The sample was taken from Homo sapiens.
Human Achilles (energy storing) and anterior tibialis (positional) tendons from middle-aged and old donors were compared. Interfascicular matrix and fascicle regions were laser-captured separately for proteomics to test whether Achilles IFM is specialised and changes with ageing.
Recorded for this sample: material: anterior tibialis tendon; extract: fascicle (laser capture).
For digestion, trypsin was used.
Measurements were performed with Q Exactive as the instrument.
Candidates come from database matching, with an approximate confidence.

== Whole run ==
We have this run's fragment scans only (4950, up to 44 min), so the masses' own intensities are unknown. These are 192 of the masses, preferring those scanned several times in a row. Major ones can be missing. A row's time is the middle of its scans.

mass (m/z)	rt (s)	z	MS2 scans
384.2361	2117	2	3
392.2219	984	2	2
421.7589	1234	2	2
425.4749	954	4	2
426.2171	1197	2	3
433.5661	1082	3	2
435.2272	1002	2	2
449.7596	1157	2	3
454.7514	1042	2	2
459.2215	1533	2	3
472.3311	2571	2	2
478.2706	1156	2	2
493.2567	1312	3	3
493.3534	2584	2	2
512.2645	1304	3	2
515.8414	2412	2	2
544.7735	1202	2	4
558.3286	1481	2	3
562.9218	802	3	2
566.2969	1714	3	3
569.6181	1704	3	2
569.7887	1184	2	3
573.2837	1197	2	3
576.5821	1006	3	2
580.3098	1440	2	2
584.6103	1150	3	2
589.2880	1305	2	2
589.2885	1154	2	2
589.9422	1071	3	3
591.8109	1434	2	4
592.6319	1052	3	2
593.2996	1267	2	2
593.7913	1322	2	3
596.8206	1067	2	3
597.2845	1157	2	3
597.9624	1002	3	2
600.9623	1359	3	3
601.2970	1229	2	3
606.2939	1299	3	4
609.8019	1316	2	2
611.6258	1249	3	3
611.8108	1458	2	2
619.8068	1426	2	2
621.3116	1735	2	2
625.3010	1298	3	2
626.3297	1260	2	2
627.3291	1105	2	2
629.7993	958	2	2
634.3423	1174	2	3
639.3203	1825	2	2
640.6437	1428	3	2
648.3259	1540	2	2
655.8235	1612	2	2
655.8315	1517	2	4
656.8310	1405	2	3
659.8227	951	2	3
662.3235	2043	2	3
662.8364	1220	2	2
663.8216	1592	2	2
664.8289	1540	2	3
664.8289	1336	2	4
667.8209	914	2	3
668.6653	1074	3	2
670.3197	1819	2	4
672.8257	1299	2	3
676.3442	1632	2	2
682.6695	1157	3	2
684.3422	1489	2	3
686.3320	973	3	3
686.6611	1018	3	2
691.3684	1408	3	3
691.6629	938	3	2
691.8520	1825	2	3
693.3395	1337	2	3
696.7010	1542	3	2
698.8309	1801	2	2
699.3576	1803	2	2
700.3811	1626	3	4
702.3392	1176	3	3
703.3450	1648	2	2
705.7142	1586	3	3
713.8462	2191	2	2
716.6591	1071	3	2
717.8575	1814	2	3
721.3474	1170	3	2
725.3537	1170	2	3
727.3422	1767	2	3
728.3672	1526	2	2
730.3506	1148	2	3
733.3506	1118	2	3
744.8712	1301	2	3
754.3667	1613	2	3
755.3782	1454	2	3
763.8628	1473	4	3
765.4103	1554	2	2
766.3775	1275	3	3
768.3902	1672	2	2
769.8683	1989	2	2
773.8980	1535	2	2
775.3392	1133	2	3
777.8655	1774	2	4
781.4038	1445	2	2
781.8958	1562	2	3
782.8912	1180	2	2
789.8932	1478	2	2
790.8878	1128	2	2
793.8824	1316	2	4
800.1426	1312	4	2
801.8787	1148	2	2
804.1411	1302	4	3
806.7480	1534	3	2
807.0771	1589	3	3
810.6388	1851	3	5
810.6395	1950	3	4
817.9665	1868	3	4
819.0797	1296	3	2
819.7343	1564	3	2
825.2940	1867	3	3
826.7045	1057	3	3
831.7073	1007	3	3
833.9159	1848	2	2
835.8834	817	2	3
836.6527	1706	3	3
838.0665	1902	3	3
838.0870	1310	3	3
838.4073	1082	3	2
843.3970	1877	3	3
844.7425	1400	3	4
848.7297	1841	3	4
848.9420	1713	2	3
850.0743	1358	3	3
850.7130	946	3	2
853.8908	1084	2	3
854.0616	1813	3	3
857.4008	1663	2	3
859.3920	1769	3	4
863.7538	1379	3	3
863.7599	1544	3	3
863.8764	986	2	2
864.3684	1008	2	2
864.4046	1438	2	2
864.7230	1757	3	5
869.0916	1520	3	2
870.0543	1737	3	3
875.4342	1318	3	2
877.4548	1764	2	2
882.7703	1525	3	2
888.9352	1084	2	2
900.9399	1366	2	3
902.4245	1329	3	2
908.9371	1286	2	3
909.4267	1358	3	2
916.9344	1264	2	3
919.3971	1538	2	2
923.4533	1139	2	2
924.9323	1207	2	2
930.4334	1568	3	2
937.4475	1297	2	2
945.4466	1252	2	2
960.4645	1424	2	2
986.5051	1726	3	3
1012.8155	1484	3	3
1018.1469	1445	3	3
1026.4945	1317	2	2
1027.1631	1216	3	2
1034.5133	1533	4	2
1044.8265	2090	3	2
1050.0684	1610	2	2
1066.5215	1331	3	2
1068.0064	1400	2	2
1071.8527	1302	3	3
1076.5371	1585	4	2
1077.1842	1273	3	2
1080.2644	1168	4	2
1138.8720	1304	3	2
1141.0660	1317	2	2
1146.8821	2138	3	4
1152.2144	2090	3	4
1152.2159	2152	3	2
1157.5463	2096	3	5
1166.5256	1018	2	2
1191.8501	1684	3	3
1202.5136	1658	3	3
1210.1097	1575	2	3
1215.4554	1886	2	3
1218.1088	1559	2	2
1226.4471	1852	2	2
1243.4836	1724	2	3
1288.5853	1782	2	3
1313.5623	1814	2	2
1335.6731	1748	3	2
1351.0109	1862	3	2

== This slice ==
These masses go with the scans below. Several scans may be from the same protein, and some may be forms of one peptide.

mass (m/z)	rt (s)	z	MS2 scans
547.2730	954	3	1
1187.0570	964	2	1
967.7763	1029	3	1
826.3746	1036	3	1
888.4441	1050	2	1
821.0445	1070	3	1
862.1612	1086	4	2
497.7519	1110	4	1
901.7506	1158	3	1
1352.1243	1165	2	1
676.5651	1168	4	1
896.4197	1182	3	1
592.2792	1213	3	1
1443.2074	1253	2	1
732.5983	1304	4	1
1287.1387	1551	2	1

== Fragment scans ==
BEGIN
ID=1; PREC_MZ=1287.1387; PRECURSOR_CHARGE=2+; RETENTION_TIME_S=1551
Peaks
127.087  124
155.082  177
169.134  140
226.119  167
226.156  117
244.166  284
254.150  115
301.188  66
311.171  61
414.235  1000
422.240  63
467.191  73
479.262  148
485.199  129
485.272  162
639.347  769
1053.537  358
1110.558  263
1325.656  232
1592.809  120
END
Best hit: GSDGSVGPVGPAGPIGSAGPP[Oxidation]GFPGAP[Oxidation]GPK 35%; none of these 65%
Source protein: Collagen alpha-2(I) chain (COL1A2, P08123), if the peptide is right
Annotated peaks:
ion	m/z
internal-GP-CO	127.087
internal-GP	155.082
internal-GPA	226.119
y2-H2O	226.156
y2	244.166
internal-VGP	254.150
y3	301.188
internal-GPVG	311.171
y4	414.235
internal-PVGPA	422.240
internal-PVGPAG	479.262
b6-H2O	485.199
y5	485.272
y7	639.347
y11	1053.537
y12	1110.558
y15	1325.656
y18	1592.809

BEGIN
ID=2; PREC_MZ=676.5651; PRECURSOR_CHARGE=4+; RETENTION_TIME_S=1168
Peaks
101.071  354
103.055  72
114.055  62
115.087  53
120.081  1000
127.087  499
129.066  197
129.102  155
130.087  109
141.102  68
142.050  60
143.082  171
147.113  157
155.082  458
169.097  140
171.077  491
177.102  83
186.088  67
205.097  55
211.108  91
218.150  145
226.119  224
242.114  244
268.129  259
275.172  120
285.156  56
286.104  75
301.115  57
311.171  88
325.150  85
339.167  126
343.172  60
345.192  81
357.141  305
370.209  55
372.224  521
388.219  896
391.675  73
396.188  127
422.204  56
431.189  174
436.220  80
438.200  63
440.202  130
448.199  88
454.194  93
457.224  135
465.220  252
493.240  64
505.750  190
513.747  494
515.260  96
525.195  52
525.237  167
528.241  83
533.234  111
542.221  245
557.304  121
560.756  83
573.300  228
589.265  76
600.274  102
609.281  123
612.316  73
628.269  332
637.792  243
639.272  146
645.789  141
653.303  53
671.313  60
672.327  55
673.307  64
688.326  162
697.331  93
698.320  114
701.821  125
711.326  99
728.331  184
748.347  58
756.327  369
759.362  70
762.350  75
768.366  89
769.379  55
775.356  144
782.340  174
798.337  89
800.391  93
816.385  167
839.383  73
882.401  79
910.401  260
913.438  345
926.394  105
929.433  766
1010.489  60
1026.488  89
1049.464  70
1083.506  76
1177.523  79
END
Best hit: GAP[Oxidation]GDRGEPGPP[Oxidation]GPAGFAGPP[Oxidation]GADGQP[Oxidation]GAK 50%; GAP[Oxidation]GDRGEP[Oxidation]GPPGPAGFAGPP[Oxidation]GADGQP[Oxidation]GAK 15%; none of these 35%
Too few site-determining ions to place the modification firmly.
Source protein: Collagen alpha-1(I) chain (COL1A1, P02452), if the peptide is right
Annotated peaks (best match):
ion	m/z
a2	101.071
imm(F)	120.081
internal-PG-CO	127.087
b2	129.066
y1-H2O	129.102
y1-NH3	130.087
internal-PA-CO	141.102
internal-P[Oxidation]G-CO	143.082
y1	147.113
internal-PG	155.082
internal-PA	169.097
internal-P[Oxidation]G	171.077
internal-GF-CO	177.102
internal-GQ	186.088
internal-GF	205.097
internal-PP[Oxidation]	211.108
y2	218.150
internal-GPA	226.119
b3	242.114
internal-GPP[Oxidation]	268.129
y3	275.172
internal-P[Oxidation]GD	286.104
internal-DGQ	301.115
internal-GPP[Oxidation]G	325.150
internal-P[Oxidation]GPA	339.167
internal-RGE	343.172
internal-AP[Oxidation]GD	357.141
y4-H2O	370.209
y4	388.219
internal-P[Oxidation]GPAG	396.188
internal-PGPP[Oxidation]G	422.204
internal-PP[Oxidation]GPA	436.220
internal-PP[Oxidation]GAD	454.194
y10^2	465.220
internal-PP[Oxidation]GPAG	493.240
y11^2	513.747
internal-P[Oxidation]GADGQ	542.221
b12^2	560.756
y6	573.300
b13^2	589.265
internal-P[Oxidation]GDRGE	628.269
b14^2	637.792
y15-NH3^2	671.313
b15^2	673.307
y7	688.326
b16^2	701.821
a8	728.331
b8	756.327
y8	759.362
b17^2	775.356
y9	816.385
b19^2	839.383
a10	882.401
b10	910.401
y10	929.433
y11	1026.488
y12	1083.506
b13	1177.523

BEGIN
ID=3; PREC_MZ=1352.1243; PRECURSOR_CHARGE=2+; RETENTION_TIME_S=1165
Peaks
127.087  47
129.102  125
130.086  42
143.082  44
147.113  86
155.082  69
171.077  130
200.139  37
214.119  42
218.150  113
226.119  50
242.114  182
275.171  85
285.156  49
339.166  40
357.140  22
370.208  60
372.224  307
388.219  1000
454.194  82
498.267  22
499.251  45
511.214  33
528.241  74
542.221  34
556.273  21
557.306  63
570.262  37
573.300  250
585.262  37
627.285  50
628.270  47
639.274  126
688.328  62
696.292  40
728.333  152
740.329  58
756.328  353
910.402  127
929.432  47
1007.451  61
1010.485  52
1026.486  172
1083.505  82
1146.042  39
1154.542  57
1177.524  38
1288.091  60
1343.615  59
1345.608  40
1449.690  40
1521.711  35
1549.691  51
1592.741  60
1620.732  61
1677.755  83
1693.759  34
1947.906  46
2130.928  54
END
Best hit: GAP[Oxidation]GDRGEPGPP[Oxidation]GPAGFAGPP[Oxidation]GADGQP[Oxidation]GAK 65%; none of these 35%
Source protein: Collagen alpha-1(I) chain (COL1A1, P02452), if the peptide is right
Annotated peaks:
ion	m/z
internal-PG-CO	127.087
y1-H2O	129.102
y1-NH3	130.086
internal-P[Oxidation]G-CO	143.082
y1	147.113
internal-PG	155.082
internal-P[Oxidation]G	171.077
y2-H2O	200.139
a3	214.119
y2	218.150
internal-GPA	226.119
b3	242.114
y3	275.171
internal-P[Oxidation]GPA	339.166
internal-AP[Oxidation]GD	357.140
y4-H2O	370.208
y4	388.219
internal-PP[Oxidation]GAD	454.194
y5-NH3	499.251
internal-PP[Oxidation]GADG	511.214
internal-P[Oxidation]GADGQ	542.221
y6-NH3	556.273
b6	570.262
y6	573.300
b7	627.285
internal-P[Oxidation]GDRGE	628.270
y7	688.328
a8	728.333
b8	756.328
b10	910.402
y10	929.432
b11	1007.451
y11	1026.486
y12	1083.505
y13	1154.542
b13	1177.524
y28^2	1288.091
p-NH3^2	1343.615
b15	1345.608
a17	1521.711
b17	1549.691
a18	1592.741
b18	1620.732
b19	1677.755
y22	1947.906
b24	2130.928

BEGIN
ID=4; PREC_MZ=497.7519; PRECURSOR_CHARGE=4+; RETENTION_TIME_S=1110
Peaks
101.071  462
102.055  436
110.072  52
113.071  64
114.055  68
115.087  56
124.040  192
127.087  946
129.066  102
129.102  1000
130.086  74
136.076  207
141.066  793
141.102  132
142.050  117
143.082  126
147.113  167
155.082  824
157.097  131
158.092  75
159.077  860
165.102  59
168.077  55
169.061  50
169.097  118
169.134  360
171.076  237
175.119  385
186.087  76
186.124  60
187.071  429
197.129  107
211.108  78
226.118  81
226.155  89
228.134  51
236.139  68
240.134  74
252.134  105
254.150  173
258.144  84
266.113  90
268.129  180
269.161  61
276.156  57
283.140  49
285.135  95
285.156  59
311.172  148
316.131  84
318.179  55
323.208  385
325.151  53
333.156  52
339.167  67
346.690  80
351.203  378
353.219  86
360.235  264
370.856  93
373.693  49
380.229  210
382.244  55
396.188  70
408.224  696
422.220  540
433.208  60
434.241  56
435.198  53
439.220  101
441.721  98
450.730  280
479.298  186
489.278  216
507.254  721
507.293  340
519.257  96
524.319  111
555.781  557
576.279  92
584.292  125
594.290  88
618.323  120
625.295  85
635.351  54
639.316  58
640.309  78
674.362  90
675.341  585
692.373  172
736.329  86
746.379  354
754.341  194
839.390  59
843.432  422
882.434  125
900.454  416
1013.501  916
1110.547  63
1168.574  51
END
Best hit: GEPGPVGVQGPP[Oxidation]GPAGEEGKR 90%
Source protein: Collagen alpha-1(I) chain (COL1A1, P02452)
Annotated peaks:
ion	m/z
imm(Q)	101.071
imm(E)	102.055
y1-NH3	158.092
a2	159.077
b2-H2O	169.061
y1	175.119
b2	187.071
internal-GPA	226.118
y4-H2O^2	236.139
internal-PGP	252.134
internal-GPV	254.150
b3-H2O	266.113
internal-GPP[Oxidation]	268.129
internal-QGP	283.140
internal-GVQ	285.156
internal-GPVG	311.172
internal-GPP[Oxidation]G	325.151
internal-P[Oxidation]GPA	339.167
internal-PGPV	351.203
internal-PVGV	353.219
y3	360.235
y11^3	370.856
y7^2	373.693
internal-QGPP[Oxidation]	396.188
internal-PGPVG	408.224
y8^2	422.220
y9-H2O^2	441.721
y9^2	450.730
y4	489.278
y10^2	507.254
internal-PGPVGV	507.293
b6-H2O	519.257
y11^2	555.781
b7-H2O	576.279
y12^2	584.292
b7	594.290
y5	618.323
y13-H2O^2	639.316
y6	675.341
y7	746.379
y8	843.432
y9	900.454
y10	1013.501
y11	1110.547

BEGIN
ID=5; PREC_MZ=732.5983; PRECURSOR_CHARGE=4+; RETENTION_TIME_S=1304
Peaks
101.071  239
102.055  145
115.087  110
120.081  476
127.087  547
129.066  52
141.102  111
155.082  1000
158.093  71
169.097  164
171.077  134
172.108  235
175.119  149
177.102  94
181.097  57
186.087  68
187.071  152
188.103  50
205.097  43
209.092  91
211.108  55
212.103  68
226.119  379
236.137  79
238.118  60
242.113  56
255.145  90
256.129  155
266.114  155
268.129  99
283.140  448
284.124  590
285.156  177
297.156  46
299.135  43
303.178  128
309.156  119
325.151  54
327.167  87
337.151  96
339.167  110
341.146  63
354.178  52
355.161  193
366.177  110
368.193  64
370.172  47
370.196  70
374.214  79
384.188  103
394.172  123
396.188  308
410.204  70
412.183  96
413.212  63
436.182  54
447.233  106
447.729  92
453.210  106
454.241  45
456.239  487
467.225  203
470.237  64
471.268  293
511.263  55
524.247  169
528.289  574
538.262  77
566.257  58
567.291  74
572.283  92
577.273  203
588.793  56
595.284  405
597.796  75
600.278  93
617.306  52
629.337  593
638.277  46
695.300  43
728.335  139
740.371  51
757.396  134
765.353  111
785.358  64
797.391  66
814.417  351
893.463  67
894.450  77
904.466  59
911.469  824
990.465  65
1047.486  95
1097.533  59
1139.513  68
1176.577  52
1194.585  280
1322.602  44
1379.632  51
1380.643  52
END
Best hit: not identified

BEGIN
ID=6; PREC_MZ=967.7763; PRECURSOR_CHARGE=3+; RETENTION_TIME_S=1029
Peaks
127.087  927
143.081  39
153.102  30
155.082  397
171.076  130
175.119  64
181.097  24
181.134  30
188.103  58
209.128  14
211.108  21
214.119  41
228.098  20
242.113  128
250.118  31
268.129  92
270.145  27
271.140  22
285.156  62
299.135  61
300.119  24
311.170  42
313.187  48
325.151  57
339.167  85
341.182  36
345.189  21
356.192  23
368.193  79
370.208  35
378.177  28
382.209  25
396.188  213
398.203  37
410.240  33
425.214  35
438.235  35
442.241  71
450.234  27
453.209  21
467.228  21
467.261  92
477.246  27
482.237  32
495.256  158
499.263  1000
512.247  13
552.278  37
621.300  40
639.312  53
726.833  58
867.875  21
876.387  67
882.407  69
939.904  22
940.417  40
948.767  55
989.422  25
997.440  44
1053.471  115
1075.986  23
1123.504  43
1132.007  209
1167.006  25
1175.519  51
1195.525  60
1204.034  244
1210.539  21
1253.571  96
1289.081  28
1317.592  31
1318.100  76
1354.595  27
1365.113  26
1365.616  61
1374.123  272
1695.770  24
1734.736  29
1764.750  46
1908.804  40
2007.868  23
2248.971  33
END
Best hit: GPP[Oxidation]GAVGSP[Oxidation]GVNGAP[Oxidation]GEAGRDGNPGNDGPP[Oxidation]GR 75%; none of these 25%
Source protein: Collagen alpha-2(I) chain (COL1A2, P08123), if the peptide is right
Annotated peaks:
ion	m/z
a2	127.087
internal-P[Oxidation]G-CO	143.081
b2	155.082
internal-P[Oxidation]G	171.076
y1	175.119
internal-PP[Oxidation]	211.108
internal-VN	214.119
internal-P[Oxidation]GA	242.113
b3-H2O	250.118
b3	268.129
internal-P[Oxidation]GV	270.145
internal-GVN	271.140
internal-GAVG	285.156
y6-NH3^2	299.135
internal-P[Oxidation]GE	300.119
b4	325.151
internal-PP[Oxidation]GA	339.167
internal-P[Oxidation]GAV	341.182
y3	345.189
a5	368.193
b5-H2O	378.177
b5	396.188
internal-P[Oxidation]GAVG	398.203
y4-NH3	425.214
internal-PP[Oxidation]GAV	438.235
y4	442.241
a6	467.261
b6-H2O	477.246
y5-NH3	482.237
b6	495.256
y5	499.263
internal-P[Oxidation]GVNGA	512.247
b7	552.278
b8-H2O	621.300
b8	639.312
y15^2	726.833
y18-NH3^2	867.875
y18^2	876.387
y9	882.407
y20^2	940.417
y31^3	948.767
y21^2	997.440
y11	1053.471
y24-NH3^2	1123.504
y24^2	1132.007
y25-NH3^2	1167.006
y25^2	1175.519
y26-NH3^2	1195.525
y26^2	1204.034
y27^2	1253.571
y28^2	1289.081
y29^2	1317.592
y29^2 isotope	1318.100
y30-H2O^2	1365.113
y30-NH3^2	1365.616
y30^2	1374.123
y18-NH3	1734.736

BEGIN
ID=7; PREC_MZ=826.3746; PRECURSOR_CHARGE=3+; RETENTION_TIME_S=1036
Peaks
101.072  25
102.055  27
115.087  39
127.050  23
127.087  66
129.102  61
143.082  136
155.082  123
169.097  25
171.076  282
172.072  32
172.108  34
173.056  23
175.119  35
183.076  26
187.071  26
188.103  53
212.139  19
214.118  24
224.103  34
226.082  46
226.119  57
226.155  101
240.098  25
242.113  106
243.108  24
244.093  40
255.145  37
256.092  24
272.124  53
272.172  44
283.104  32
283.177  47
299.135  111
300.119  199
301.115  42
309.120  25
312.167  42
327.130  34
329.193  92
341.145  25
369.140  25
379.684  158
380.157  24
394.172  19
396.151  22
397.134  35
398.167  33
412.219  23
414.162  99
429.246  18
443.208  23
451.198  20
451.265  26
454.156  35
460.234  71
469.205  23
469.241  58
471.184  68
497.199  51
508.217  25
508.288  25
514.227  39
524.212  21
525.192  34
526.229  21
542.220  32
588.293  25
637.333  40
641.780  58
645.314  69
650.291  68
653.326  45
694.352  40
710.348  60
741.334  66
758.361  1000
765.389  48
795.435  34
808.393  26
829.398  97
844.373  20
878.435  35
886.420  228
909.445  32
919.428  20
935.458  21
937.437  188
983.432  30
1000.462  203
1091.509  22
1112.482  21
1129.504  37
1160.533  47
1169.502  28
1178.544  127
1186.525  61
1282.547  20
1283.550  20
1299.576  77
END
Best hit: GDAGPAGPKGEPGSP[Oxidation]GENGAP[Oxidation]GQMGPR 90%
Source protein: Collagen alpha-1(I) chain (COL1A1, P02452)
Annotated peaks:
ion	m/z
imm(Q)	101.072
imm(E)	102.055
internal-GP-CO	127.087
internal-P[Oxidation]G-CO	143.082
internal-GP	155.082
internal-PA	169.097
internal-P[Oxidation]G	171.076
internal-NG	172.072
b2	173.056
y1	175.119
internal-DA	187.071
internal-PGS-H2O	224.103
b3-H2O	226.082
internal-AGP	226.119
internal-PK	226.155
internal-PGS	242.113
internal-NGA	243.108
b3	244.093
y2-NH3	255.145
y2	272.172
b4-H2O	283.104
internal-GPK	283.177
internal-P[Oxidation]GQ	299.135
internal-P[Oxidation]GE	300.119
b4	301.115
y3-NH3	312.167
y3	329.193
internal-DAGP	341.145
y7^2	379.684
b5-H2O	380.157
b5	398.167
internal-PKGE	412.219
internal-P[Oxidation]GEN	414.162
y4-NH3	443.208
b6-H2O	451.198
internal-PAGPK	451.265
y4	460.234
b6	469.205
internal-P[Oxidation]GENG	471.184
b7-H2O	508.217
internal-PAGPKG	508.288
b7	526.229
internal-P[Oxidation]GENGA	542.220
y5	588.293
y13-NH3^2	641.780
y6	645.314
y13^2	650.291
y7-NH3	741.334
y7	758.361
b10	808.393
y8	829.398
y9	886.420
a11	909.445
b11-H2O	919.428
b11	937.437
y10-NH3	983.432
y10	1000.462
b13	1091.509
y11-NH3	1112.482
y11	1129.504
b14-H2O	1160.533
y12-NH3	1169.502
b14	1178.544
y12	1186.525
y13-NH3	1282.547
y13-NH3 isotope	1283.550
y13	1299.576

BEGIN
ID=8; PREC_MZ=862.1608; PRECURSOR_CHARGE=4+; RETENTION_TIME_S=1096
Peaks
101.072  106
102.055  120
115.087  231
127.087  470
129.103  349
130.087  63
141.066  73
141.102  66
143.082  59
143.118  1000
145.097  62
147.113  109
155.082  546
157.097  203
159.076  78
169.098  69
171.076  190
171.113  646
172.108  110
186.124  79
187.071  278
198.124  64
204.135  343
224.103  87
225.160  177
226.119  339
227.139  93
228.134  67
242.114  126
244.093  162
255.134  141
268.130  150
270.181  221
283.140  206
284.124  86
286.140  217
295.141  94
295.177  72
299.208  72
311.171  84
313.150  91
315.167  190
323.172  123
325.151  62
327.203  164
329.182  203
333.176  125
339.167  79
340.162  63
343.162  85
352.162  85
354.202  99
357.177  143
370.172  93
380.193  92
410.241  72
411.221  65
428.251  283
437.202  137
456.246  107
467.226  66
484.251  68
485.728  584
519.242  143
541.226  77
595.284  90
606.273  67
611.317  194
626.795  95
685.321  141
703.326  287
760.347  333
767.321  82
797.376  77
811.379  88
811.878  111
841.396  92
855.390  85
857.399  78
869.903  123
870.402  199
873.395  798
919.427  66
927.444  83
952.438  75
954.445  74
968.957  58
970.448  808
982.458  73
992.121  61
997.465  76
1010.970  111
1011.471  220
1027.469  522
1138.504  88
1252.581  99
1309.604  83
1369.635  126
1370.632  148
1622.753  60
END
Best hit: unassigned

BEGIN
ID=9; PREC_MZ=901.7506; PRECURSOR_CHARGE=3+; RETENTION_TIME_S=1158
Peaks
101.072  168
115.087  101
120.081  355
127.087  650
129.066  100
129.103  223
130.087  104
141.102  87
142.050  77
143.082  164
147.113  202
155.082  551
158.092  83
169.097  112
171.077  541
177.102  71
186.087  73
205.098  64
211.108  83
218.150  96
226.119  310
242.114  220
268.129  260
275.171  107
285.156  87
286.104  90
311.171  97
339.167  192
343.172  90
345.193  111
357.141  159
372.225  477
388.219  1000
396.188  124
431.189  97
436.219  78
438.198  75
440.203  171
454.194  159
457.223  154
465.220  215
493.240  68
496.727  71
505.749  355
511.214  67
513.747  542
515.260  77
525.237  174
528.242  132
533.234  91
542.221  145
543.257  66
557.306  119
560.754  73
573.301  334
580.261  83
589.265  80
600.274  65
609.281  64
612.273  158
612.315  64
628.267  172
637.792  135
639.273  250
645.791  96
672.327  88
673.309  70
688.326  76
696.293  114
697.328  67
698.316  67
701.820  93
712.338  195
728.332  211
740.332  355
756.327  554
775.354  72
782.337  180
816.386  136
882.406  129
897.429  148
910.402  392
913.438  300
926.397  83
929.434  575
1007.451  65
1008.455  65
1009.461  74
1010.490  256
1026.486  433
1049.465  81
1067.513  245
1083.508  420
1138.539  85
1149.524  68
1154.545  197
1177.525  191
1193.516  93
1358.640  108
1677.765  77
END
Best hit: GAP[Oxidation]GDRGEPGPP[Oxidation]GPAGFAGPP[Oxidation]GADGQP[Oxidation]GAK 35%; GAPGDRGEP[Oxidation]GPP[Oxidation]GPAGFAGPP[Oxidation]GADGQP[Oxidation]GAK 30%; none of these 35%
Too few site-determining ions to place the modification firmly.
Source protein: Collagen alpha-1(I) chain (COL1A1, P02452), if the peptide is right
Annotated peaks (best match):
ion	m/z
a2	101.072
imm(F)	120.081
internal-PG-CO	127.087
b2	129.066
y1-H2O	129.103
y1-NH3	130.087
internal-PA-CO	141.102
internal-P[Oxidation]G-CO	143.082
y1	147.113
internal-PG	155.082
internal-GQ-CO	158.092
internal-PA	169.097
internal-P[Oxidation]G	171.077
internal-GF-CO	177.102
internal-GQ	186.087
internal-GF	205.098
internal-PP[Oxidation]	211.108
y2	218.150
internal-GPA	226.119
b3	242.114
internal-GPP[Oxidation]	268.129
y3	275.171
internal-P[Oxidation]GD	286.104
internal-P[Oxidation]GPA	339.167
internal-RGE	343.172
internal-AP[Oxidation]GD	357.141
y4	388.219
internal-P[Oxidation]GPAG	396.188
internal-PP[Oxidation]GPA	436.219
internal-PP[Oxidation]GAD	454.194
y10^2	465.220
internal-PP[Oxidation]GPAG	493.240
internal-PP[Oxidation]GADG	511.214
y11^2	513.747
internal-P[Oxidation]GADGQ	542.221
internal-P[Oxidation]GPAGF	543.257
b12^2	560.754
y6	573.301
b13-H2O^2	580.261
b13^2	589.265
internal-P[Oxidation]GDRGE	628.267
b14^2	637.792
b15^2	673.309
y7	688.326
b16^2	701.820
a8	728.332
b8	756.327
b17^2	775.354
y9	816.386
a10	882.406
y20^2	897.429
b10	910.402
y10	929.434
b11	1007.451
b11 isotope	1008.455
y11-NH3	1009.461
y11	1026.486
y12	1083.508
a13	1149.524
y13	1154.545
b13	1177.525
y15	1358.640
b19	1677.765

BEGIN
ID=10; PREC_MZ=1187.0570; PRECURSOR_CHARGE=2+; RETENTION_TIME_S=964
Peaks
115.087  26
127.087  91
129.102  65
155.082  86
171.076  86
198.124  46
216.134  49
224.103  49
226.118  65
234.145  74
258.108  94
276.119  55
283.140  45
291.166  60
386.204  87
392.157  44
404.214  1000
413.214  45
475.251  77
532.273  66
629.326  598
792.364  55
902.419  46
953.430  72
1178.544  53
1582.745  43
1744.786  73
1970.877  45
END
Best hit: GPSGPQGP[Oxidation]GGPP[Oxidation]GPKGNSGEPGAP[Oxidation]GSK 10%; GPSGPQGPGGP[Oxidation]P[Oxidation]GPKGNSGEPGAP[Oxidation]GSK 10%; GPSGPQGPGGPP[Oxidation]GP[Oxidation]KGNSGEPGAP[Oxidation]GSK 10%; none of these 70%
Too few site-determining ions to place the modification firmly.
Source protein: Collagen alpha-1(I) chain (COL1A1, P02452), if the peptide is right
Annotated peaks (best match):
ion	m/z
a2	127.087
y1-H2O	129.102
b2	155.082
internal-GP[Oxidation]	171.076
internal-PQ-CO	198.124
y2-H2O	216.134
b3-H2O	224.103
internal-PQ	226.118
y2	234.145
internal-P[Oxidation]GS	258.108
internal-GPQ	283.140
y3	291.166
y4-H2O	386.204
y4	404.214
y5	475.251
y6	532.273
y7	629.326
y10	902.419
p-NH3^2	1178.544
b20	1744.786

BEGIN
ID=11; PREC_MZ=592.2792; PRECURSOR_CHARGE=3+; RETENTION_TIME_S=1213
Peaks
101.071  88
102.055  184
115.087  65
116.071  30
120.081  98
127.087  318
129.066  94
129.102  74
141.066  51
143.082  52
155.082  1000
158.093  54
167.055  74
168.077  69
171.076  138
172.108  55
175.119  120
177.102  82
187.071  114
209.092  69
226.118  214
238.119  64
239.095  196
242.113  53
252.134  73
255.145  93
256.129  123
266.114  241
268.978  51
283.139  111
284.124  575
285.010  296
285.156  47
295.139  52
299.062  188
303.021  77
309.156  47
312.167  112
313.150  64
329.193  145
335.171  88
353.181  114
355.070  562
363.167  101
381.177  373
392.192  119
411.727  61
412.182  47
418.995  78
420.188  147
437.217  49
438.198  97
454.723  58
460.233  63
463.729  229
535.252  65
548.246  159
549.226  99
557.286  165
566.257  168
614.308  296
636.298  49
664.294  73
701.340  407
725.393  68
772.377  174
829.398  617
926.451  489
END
Best hit: QGPPGEPGEPGASGPMGPR 99%
Source protein: Collagen alpha-1(I) chain (COL1A1, P02452)
Annotated peaks:
ion	m/z
a1	101.071
imm(E)	102.055
a2	158.093
b2-H2O	168.077
y1	175.119
internal-PGA	226.118
internal-SGP	242.113
internal-GPP	252.134
a3	255.145
b3-NH3	266.114
b3	283.139
internal-PGE	284.124
internal-GPPG	309.156
y3-NH3	312.167
internal-PGAS	313.150
y3	329.193
b4-NH3	363.167
internal-PPGE	381.177
b5-NH3	420.188
b5	437.217
internal-PGEPG	438.198
y10-H2O^2	454.723
y4	460.233
y10^2	463.729
internal-PPGEPG	535.252
b6-H2O	548.246
b6-NH3	549.226
y5	557.286
b6	566.257
y6	614.308
y7	701.340
y8	772.377
y9	829.398
y10	926.451

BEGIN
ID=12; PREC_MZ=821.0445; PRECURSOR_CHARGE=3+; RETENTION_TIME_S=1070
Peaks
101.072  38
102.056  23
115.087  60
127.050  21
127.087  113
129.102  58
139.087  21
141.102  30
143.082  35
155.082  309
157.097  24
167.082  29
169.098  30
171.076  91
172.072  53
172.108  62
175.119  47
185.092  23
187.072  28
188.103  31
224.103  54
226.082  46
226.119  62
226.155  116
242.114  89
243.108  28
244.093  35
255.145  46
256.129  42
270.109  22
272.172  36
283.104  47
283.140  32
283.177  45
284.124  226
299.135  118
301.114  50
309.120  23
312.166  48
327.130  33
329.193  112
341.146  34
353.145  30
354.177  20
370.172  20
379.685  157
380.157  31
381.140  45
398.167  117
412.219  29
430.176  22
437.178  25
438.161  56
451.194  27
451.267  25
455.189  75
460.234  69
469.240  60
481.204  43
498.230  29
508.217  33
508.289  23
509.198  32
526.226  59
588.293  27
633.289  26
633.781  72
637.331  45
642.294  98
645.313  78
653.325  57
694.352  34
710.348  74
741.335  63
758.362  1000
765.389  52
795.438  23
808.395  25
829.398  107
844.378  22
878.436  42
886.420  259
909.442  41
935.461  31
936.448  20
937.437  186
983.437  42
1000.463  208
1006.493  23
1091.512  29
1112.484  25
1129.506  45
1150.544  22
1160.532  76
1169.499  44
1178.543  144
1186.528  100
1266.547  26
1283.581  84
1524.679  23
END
Relative to scan 7, this peptide measures about 15.99 Da lighter. Shared peaks include that scan's y6, y7, y7^2, y8, y9, y10, y11 and y12. Shifted by that mass, divided by the ion's charge: that scan's y13 to 1283.581, y13^2 to 642.294.
Best hit: GDAGPAGPKGEPGSPGENGAP[Oxidation]GQMGPR 99%
Source protein: Collagen alpha-1(I) chain (COL1A1, P02452)
Annotated peaks:
ion	m/z
imm(Q)	101.072
imm(E)	102.056
internal-GP-CO	127.087
internal-PA-CO	141.102
internal-P[Oxidation]G-CO	143.082
internal-GP	155.082
internal-SP-CO	157.097
internal-SP-H2O	167.082
internal-PA	169.098
internal-P[Oxidation]G	171.076
internal-NG	172.072
y1	175.119
internal-SP	185.092
internal-DA	187.072
internal-PGS-H2O	224.103
b3-H2O	226.082
internal-AGP	226.119
internal-PK	226.155
internal-PGS	242.114
internal-NGA	243.108
b3	244.093
y2-NH3	255.145
y2	272.172
b4-H2O	283.104
internal-GPAG	283.140
internal-GPK	283.177
internal-GEP	284.124
internal-P[Oxidation]GQ	299.135
b4	301.114
y3-NH3	312.166
y3	329.193
internal-DAGP	341.146
a5	370.172
y7^2	379.685
b5-H2O	380.157
b5	398.167
internal-PKGE	412.219
internal-P[Oxidation]GQM	430.176
b6-H2O	451.194
internal-PAGPK	451.267
internal-PGENG	455.189
y4	460.234
a7	498.230
b7-H2O	508.217
internal-PAGPKG	508.289
b7	526.226
y5	588.293
y13-H2O^2	633.289
y13-NH3^2	633.781
y13^2	642.294
y6	645.313
y7-NH3	741.335
y7	758.362
b10	808.395
y8	829.398
y9	886.420
a11	909.442
b11	937.437
y10-NH3	983.437
y10	1000.463
b13	1091.512
y11-NH3	1112.484
y11	1129.506
a14	1150.544
b14-H2O	1160.532
y12-NH3	1169.499
b14	1178.543
y12	1186.528
y13-NH3	1266.547
y13	1283.581
y16	1524.679

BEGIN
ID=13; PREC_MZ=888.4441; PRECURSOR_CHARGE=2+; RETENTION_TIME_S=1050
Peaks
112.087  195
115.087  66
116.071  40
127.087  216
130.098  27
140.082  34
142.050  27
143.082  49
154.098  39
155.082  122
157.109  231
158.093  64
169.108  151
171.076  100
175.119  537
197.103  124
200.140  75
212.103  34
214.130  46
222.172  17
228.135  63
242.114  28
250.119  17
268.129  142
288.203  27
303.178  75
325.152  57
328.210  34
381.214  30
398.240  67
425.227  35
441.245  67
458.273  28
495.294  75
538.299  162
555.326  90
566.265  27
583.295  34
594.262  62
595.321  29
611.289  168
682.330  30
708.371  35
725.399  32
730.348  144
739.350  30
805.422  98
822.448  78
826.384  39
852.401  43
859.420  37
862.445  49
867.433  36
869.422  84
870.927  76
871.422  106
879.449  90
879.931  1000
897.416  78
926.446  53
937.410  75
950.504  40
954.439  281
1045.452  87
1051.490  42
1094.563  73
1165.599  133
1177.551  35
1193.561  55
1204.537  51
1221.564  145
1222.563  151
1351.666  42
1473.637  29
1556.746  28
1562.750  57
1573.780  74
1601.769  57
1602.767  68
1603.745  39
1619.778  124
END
Best hit: RGPNGEAGSAGPP[Oxidation]GPP[Oxidation]GLR 75%; none of these 25%
Source protein: Collagen alpha-2(I) chain (COL1A2, P08123), if the peptide is right
Annotated peaks:
ion	m/z
imm(R-NH3)	112.087
internal-GP-CO	127.087
internal-P[Oxidation]G-CO	143.082
internal-GP	155.082
y1-H2O	157.109
y1-NH3	158.093
internal-P[Oxidation]G	171.076
y1	175.119
b2-NH3	197.103
internal-PN	212.103
b2	214.130
internal-GPP[Oxidation]	268.129
y2	288.203
internal-GPP[Oxidation]G	325.152
internal-PP[Oxidation]GL	381.214
b4	425.227
y4-NH3	441.245
y4	458.273
y5-NH3	538.299
y5	555.326
a6	583.295
b6-NH3	594.262
y6-NH3	595.321
b6	611.289
b7	682.330
y7-NH3	708.371
y7	725.399
b8	739.350
y8-NH3	805.422
y8	822.448
b9	826.384
y9-NH3	862.445
a10	869.422
p-NH3^2	879.931
b10	897.416
a11	926.446
b11-NH3	937.410
y10	950.504
b11	954.439
b12	1051.490
y12	1094.563
y13	1165.599
a14	1193.561
b14-NH3	1204.537
b14	1221.564
b14 isotope	1222.563
y15	1351.666
y17	1562.750
a18	1573.780
b18	1601.769
y18-NH3	1602.767
y18	1619.778

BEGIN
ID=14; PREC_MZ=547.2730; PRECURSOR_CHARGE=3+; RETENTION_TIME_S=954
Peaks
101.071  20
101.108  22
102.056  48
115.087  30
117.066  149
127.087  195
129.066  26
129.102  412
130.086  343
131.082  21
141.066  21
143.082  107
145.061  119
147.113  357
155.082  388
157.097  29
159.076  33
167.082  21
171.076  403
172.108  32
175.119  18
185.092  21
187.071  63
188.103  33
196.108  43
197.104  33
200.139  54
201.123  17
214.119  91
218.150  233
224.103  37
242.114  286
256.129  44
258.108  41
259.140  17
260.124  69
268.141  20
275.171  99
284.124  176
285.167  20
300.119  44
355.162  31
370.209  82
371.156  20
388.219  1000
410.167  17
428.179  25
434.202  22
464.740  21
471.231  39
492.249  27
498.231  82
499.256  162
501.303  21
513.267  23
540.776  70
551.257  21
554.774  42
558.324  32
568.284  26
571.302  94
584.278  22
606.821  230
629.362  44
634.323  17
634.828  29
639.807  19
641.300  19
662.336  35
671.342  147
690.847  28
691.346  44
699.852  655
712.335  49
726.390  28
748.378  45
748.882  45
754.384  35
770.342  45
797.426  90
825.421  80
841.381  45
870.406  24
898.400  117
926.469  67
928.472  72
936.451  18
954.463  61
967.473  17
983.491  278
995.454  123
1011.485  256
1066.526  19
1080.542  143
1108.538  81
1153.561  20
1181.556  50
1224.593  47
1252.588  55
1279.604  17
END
Best hit: GSPGEAGRP[Oxidation]GEAGLP[Oxidation]GAK 65%; none of these 35%
Source protein: Collagen alpha-1(I) chain (COL1A1, P02452), if the peptide is right
Annotated peaks:
ion	m/z
internal-AG-CO	101.071
imm(K)	101.108
imm(E)	102.056
a2	117.066
internal-PG-CO	127.087
internal-AG	129.066
y1-H2O	129.102
y1-NH3	130.086
internal-P[Oxidation]G-CO	143.082
b2	145.061
y1	147.113
internal-PG	155.082
internal-SP-CO	157.097
internal-GE-CO	159.076
internal-SP-H2O	167.082
internal-P[Oxidation]G	171.076
internal-SP	185.092
internal-GE	187.071
y2-H2O	200.139
y2-NH3	201.123
a3	214.119
y2	218.150
b3-H2O	224.103
b3	242.114
internal-GEA	258.108
y3	275.171
internal-PGE	284.124
internal-AGR	285.167
internal-P[Oxidation]GE	300.119
internal-PGEA	355.162
y4-H2O	370.209
internal-SPGE	371.156
y4	388.219
b5-H2O	410.167
b5	428.179
y10^2	464.740
y16^3	499.256
y5	501.303
y6	558.324
internal-PGEAGR	568.284
y12^2	571.302
y13^2	606.821
y7	629.362
y14-H2O^2	662.336
y14^2	671.342
y15-H2O^2	690.847
y15-H2O^2 isotope	691.346
y15^2	699.852
b8	712.335
y16^2	748.378
y16^2 isotope	748.882
y10	928.472
a14	1224.593
b14	1252.588

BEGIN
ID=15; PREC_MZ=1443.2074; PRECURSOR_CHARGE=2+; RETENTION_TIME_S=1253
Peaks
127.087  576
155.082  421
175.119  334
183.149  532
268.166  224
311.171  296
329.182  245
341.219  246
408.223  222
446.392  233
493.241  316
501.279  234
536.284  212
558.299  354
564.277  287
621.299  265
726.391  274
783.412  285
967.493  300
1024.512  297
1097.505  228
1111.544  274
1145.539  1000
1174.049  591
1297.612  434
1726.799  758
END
Best hit: GLTGPIGP[Oxidation]P[Oxidation]GPAGAP[Oxidation]GDKGESGPSGPAGPTGAR 20%; GLTGPIGPP[Oxidation]GP[Oxidation]AGAP[Oxidation]GDKGESGPSGPAGPTGAR 20%; none of these 60%
Too few site-determining ions to place the modification firmly.
Source protein: Collagen alpha-1(I) chain (COL1A1, P02452), if the peptide is right
Annotated peaks (best match):
ion	m/z
internal-GP-CO	127.087
internal-GP	155.082
y1	175.119
internal-GPI	268.166
b4-H2O	311.171
b4	329.182
b5-H2O	408.223
y5	501.279
y6	558.299
y8	726.391
y9	783.412
y11	967.493
y12	1024.512
y13	1111.544
y26^2	1145.539
y27^2	1174.049
y15	1297.612

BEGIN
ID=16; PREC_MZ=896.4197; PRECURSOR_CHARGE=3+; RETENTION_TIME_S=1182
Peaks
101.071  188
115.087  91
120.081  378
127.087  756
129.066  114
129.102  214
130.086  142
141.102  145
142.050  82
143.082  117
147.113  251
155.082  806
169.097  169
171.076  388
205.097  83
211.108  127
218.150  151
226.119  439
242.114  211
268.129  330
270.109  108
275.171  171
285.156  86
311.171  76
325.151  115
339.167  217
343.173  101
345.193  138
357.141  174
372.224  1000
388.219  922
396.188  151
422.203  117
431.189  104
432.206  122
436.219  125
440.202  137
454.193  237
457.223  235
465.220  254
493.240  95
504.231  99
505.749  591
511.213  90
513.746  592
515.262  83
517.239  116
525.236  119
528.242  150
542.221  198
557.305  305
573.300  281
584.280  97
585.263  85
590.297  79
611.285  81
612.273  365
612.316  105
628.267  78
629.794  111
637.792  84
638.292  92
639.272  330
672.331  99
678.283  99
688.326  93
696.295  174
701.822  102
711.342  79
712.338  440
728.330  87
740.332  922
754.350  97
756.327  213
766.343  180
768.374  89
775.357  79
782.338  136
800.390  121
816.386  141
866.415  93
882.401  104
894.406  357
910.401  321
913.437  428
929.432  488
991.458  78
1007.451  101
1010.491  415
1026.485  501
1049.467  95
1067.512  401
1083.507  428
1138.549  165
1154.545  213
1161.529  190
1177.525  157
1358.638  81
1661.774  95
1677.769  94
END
Best hit: GAPGDRGEP[Oxidation]GPP[Oxidation]GPAGFAGPP[Oxidation]GADGQPGAK 20%; GAPGDRGEP[Oxidation]GPP[Oxidation]GPAGFAGPPGADGQP[Oxidation]GAK 20%; GAP[Oxidation]GDRGEPGPP[Oxidation]GPAGFAGPP[Oxidation]GADGQPGAK 5%; GAP[Oxidation]GDRGEPGPP[Oxidation]GPAGFAGPPGADGQP[Oxidation]GAK 5%; none of these 50%
Too few site-determining ions to place the modification firmly.
Source protein: Collagen alpha-1(I) chain (COL1A1, P02452), if the peptide is right
Annotated peaks (best match):
ion	m/z
a2	101.071
imm(F)	120.081
b2	129.066
y1-H2O	129.102
y1-NH3	130.086
y1	147.113
y2	218.150
b3	226.119
internal-P[Oxidation]GA	242.114
internal-P[Oxidation]GP	268.129
internal-PGD	270.109
y3	275.171
internal-GPP[Oxidation]G	325.151
internal-P[Oxidation]GPA	339.167
internal-RGE	343.173
internal-GEP[Oxidation]G	357.141
y4	372.224
internal-P[Oxidation]GPAG	396.188
internal-PP[Oxidation]GPA	436.219
internal-PP[Oxidation]GAD	454.193
y10^2	457.223
internal-PP[Oxidation]GPAG	493.240
b11^2	504.231
y11^2	505.749
internal-PP[Oxidation]GADG	511.213
internal-P[Oxidation]GADGQ	542.221
y6	557.305
b7	611.285
internal-PGDRGE	612.273
b14^2	637.792
b14^2 isotope	638.292
y7	672.331
b16^2	701.822
a8	712.338
b8	740.332
b17-H2O^2	766.343
b17^2	775.357
y9	800.390
a10	882.401
b10	910.401
y10	913.437
b11	1007.451
y11	1010.491
y12	1067.512
y13	1138.549
b13	1177.525
b19	1677.769

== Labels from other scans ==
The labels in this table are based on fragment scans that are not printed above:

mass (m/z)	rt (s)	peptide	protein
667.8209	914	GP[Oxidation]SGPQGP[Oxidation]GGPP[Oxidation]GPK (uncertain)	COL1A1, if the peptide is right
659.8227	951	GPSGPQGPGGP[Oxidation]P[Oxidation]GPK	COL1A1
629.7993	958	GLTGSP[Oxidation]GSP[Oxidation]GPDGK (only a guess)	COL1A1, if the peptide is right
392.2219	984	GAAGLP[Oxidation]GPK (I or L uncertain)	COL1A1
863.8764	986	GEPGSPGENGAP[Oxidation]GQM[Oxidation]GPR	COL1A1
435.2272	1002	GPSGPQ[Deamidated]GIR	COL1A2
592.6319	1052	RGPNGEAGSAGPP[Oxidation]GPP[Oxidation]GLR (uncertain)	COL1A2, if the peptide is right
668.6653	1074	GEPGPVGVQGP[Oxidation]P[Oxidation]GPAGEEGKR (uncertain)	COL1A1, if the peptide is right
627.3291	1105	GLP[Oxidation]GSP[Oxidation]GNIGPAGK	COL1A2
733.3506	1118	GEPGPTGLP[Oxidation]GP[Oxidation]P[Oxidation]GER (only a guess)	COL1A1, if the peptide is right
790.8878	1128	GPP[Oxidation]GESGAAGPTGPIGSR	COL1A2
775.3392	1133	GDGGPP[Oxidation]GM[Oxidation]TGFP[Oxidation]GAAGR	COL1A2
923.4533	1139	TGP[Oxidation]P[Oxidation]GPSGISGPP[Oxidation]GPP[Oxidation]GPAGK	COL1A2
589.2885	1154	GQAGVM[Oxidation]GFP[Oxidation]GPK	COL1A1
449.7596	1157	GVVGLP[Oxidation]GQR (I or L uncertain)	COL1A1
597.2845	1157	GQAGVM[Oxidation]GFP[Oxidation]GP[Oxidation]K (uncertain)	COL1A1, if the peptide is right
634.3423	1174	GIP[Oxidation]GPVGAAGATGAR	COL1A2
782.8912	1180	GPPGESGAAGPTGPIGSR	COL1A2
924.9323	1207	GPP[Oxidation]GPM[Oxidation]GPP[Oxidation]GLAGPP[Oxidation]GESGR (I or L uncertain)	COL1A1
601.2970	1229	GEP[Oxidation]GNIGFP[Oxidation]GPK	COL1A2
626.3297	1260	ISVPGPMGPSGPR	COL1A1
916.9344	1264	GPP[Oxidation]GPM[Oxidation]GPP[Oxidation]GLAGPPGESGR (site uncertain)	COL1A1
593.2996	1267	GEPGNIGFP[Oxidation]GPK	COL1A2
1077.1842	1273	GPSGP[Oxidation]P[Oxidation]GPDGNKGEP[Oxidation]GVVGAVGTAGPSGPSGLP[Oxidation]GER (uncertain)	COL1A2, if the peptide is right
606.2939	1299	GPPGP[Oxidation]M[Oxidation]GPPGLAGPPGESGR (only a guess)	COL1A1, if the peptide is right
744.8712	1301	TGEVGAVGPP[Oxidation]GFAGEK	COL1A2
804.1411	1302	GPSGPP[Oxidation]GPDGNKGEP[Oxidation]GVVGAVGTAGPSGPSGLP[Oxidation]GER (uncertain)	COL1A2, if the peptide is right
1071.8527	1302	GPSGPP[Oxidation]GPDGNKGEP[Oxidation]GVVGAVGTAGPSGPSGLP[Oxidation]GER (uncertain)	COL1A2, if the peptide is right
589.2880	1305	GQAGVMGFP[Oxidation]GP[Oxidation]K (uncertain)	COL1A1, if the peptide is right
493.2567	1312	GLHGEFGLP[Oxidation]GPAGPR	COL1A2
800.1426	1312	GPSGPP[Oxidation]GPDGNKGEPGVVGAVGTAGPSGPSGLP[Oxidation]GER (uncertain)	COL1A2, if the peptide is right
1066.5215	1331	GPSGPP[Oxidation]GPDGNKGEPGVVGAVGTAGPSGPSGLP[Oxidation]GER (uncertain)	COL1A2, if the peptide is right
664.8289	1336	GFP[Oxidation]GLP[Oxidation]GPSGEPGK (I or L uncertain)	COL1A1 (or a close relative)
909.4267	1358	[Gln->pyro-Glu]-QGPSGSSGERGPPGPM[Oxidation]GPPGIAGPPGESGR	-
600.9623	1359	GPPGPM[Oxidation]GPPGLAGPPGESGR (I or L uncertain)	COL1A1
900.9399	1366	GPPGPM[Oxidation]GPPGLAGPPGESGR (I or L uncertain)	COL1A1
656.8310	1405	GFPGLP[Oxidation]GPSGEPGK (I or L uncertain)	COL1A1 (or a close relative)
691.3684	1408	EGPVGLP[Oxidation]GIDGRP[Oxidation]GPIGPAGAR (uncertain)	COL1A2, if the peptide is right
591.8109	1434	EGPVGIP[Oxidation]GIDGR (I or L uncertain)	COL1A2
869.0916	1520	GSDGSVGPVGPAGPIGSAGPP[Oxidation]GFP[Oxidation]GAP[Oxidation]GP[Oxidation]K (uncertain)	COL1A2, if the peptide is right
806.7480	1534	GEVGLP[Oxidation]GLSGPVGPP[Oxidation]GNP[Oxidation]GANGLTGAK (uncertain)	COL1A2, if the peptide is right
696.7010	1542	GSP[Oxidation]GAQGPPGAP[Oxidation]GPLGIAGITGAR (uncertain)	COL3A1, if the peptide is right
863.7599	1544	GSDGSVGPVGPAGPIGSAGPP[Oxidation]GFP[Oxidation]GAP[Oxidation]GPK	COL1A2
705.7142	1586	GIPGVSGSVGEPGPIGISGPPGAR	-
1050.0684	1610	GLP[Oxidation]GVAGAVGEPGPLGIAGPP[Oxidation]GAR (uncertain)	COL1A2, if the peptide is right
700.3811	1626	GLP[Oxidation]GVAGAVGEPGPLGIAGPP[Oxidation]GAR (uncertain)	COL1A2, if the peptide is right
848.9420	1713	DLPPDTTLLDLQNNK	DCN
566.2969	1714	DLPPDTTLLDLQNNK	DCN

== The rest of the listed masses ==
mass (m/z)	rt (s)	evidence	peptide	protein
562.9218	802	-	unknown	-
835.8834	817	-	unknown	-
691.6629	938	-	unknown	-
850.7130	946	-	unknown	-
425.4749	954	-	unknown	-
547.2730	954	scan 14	GSPGEAGRP[Oxidation]GEAGLP[Oxidation]GAK (uncertain)	COL1A1, if the peptide is right
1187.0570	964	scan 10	GPSGPQGP[Oxidation]GGPP[Oxidation]GPKGNSGEPGAP[Oxidation]GSK (only a guess)	COL1A1, if the peptide is right
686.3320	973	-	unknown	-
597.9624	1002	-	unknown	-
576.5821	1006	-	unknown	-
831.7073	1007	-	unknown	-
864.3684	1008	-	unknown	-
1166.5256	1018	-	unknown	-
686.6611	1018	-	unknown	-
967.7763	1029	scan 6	GPP[Oxidation]GAVGSP[Oxidation]GVNGAP[Oxidation]GEAGRDGNPGNDGPP[Oxidation]GR (uncertain)	COL1A2, if the peptide is right
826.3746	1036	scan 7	GDAGPAGPKGEPGSP[Oxidation]GENGAP[Oxidation]GQMGPR	COL1A1
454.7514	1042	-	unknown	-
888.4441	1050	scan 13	RGPNGEAGSAGPP[Oxidation]GPP[Oxidation]GLR (uncertain)	COL1A2, if the peptide is right
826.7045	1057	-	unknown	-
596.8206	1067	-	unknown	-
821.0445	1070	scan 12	GDAGPAGPKGEPGSPGENGAP[Oxidation]GQMGPR	COL1A1
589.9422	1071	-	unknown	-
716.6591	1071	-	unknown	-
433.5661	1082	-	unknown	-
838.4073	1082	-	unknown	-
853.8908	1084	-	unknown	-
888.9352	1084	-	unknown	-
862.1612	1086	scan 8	unknown	-
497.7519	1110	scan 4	GEPGPVGVQGPP[Oxidation]GPAGEEGKR	COL1A1
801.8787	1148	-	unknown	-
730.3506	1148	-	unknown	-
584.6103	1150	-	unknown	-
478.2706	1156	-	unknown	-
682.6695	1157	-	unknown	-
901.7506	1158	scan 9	GAP[Oxidation]GDRGEPGPP[Oxidation]GPAGFAGPP[Oxidation]GADGQP[Oxidation]GAK (only a guess)	COL1A1, if the peptide is right
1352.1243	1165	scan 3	GAP[Oxidation]GDRGEPGPP[Oxidation]GPAGFAGPP[Oxidation]GADGQP[Oxidation]GAK (uncertain)	COL1A1, if the peptide is right
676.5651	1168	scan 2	GAP[Oxidation]GDRGEPGPP[Oxidation]GPAGFAGPP[Oxidation]GADGQP[Oxidation]GAK (uncertain)	COL1A1, if the peptide is right
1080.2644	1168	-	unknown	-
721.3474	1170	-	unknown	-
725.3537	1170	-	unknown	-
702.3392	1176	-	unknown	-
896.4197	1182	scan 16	GAPGDRGEP[Oxidation]GPP[Oxidation]GPAGFAGPP[Oxidation]GADGQPGAK (only a guess)	COL1A1, if the peptide is right
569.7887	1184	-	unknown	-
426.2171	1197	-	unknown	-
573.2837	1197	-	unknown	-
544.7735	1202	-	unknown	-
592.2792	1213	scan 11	QGPPGEPGEPGASGPMGPR	COL1A1
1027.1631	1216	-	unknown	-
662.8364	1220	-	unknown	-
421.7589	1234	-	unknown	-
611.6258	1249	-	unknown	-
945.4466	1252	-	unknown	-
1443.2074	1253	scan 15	GLTGPIGP[Oxidation]P[Oxidation]GPAGAP[Oxidation]GDKGESGPSGPAGPTGAR (only a guess)	COL1A1, if the peptide is right
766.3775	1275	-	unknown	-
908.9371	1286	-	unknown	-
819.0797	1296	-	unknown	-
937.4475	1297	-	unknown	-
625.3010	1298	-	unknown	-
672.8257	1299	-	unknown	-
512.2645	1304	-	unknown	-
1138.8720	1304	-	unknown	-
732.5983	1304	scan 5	unknown	-
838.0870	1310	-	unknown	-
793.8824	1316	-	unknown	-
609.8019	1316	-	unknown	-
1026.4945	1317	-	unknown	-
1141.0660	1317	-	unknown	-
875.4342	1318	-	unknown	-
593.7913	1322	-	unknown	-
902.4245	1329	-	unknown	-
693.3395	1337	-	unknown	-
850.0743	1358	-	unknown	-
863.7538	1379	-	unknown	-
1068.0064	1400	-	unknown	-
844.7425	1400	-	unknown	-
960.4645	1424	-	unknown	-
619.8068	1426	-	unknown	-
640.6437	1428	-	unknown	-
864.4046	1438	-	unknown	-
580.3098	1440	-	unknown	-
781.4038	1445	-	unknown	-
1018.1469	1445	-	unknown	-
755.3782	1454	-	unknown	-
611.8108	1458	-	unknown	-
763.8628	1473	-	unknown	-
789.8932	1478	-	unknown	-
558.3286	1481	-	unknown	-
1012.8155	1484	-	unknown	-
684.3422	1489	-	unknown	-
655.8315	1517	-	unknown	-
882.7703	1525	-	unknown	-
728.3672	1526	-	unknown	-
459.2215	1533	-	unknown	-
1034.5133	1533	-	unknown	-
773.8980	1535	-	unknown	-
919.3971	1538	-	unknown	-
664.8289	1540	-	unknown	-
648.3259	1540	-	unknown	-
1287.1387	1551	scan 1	GSDGSVGPVGPAGPIGSAGPP[Oxidation]GFPGAP[Oxidation]GPK (only a guess)	COL1A2, if the peptide is right
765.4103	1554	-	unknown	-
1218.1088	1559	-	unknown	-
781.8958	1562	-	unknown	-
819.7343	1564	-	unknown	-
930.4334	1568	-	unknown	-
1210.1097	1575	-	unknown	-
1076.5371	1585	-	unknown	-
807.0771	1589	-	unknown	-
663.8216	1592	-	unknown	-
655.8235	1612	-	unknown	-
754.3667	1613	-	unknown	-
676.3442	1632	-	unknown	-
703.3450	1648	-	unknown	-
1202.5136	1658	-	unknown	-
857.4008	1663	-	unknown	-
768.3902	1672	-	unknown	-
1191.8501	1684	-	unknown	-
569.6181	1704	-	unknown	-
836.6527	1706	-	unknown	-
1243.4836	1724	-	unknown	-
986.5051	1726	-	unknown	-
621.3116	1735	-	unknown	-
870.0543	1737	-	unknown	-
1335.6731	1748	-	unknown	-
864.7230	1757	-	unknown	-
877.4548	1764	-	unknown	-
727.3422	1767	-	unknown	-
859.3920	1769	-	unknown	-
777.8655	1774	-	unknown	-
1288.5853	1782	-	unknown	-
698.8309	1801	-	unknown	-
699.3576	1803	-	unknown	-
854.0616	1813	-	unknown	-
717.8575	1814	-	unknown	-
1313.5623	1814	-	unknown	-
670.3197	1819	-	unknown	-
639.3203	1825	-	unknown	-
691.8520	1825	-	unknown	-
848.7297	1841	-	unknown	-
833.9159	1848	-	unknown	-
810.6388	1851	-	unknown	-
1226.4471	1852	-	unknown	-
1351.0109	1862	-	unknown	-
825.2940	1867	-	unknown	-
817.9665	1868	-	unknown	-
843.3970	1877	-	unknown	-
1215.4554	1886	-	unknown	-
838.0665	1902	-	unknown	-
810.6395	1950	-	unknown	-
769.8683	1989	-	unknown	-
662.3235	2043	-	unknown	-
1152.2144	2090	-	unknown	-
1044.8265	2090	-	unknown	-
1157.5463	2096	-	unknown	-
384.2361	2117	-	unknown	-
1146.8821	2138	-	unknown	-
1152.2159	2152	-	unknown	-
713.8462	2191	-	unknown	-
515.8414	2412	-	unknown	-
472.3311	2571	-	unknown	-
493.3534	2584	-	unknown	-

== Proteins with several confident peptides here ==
- Scans 4, 7, 11 and 12: 3 peptides of Collagen alpha-1(I) chain (COL1A1, P02452). These scans cover residues 202-220, 278-304 and 449-469 of its 1464 residues. Scans 2, 3, 9, 10, 14, 15 and 16 may belong here too.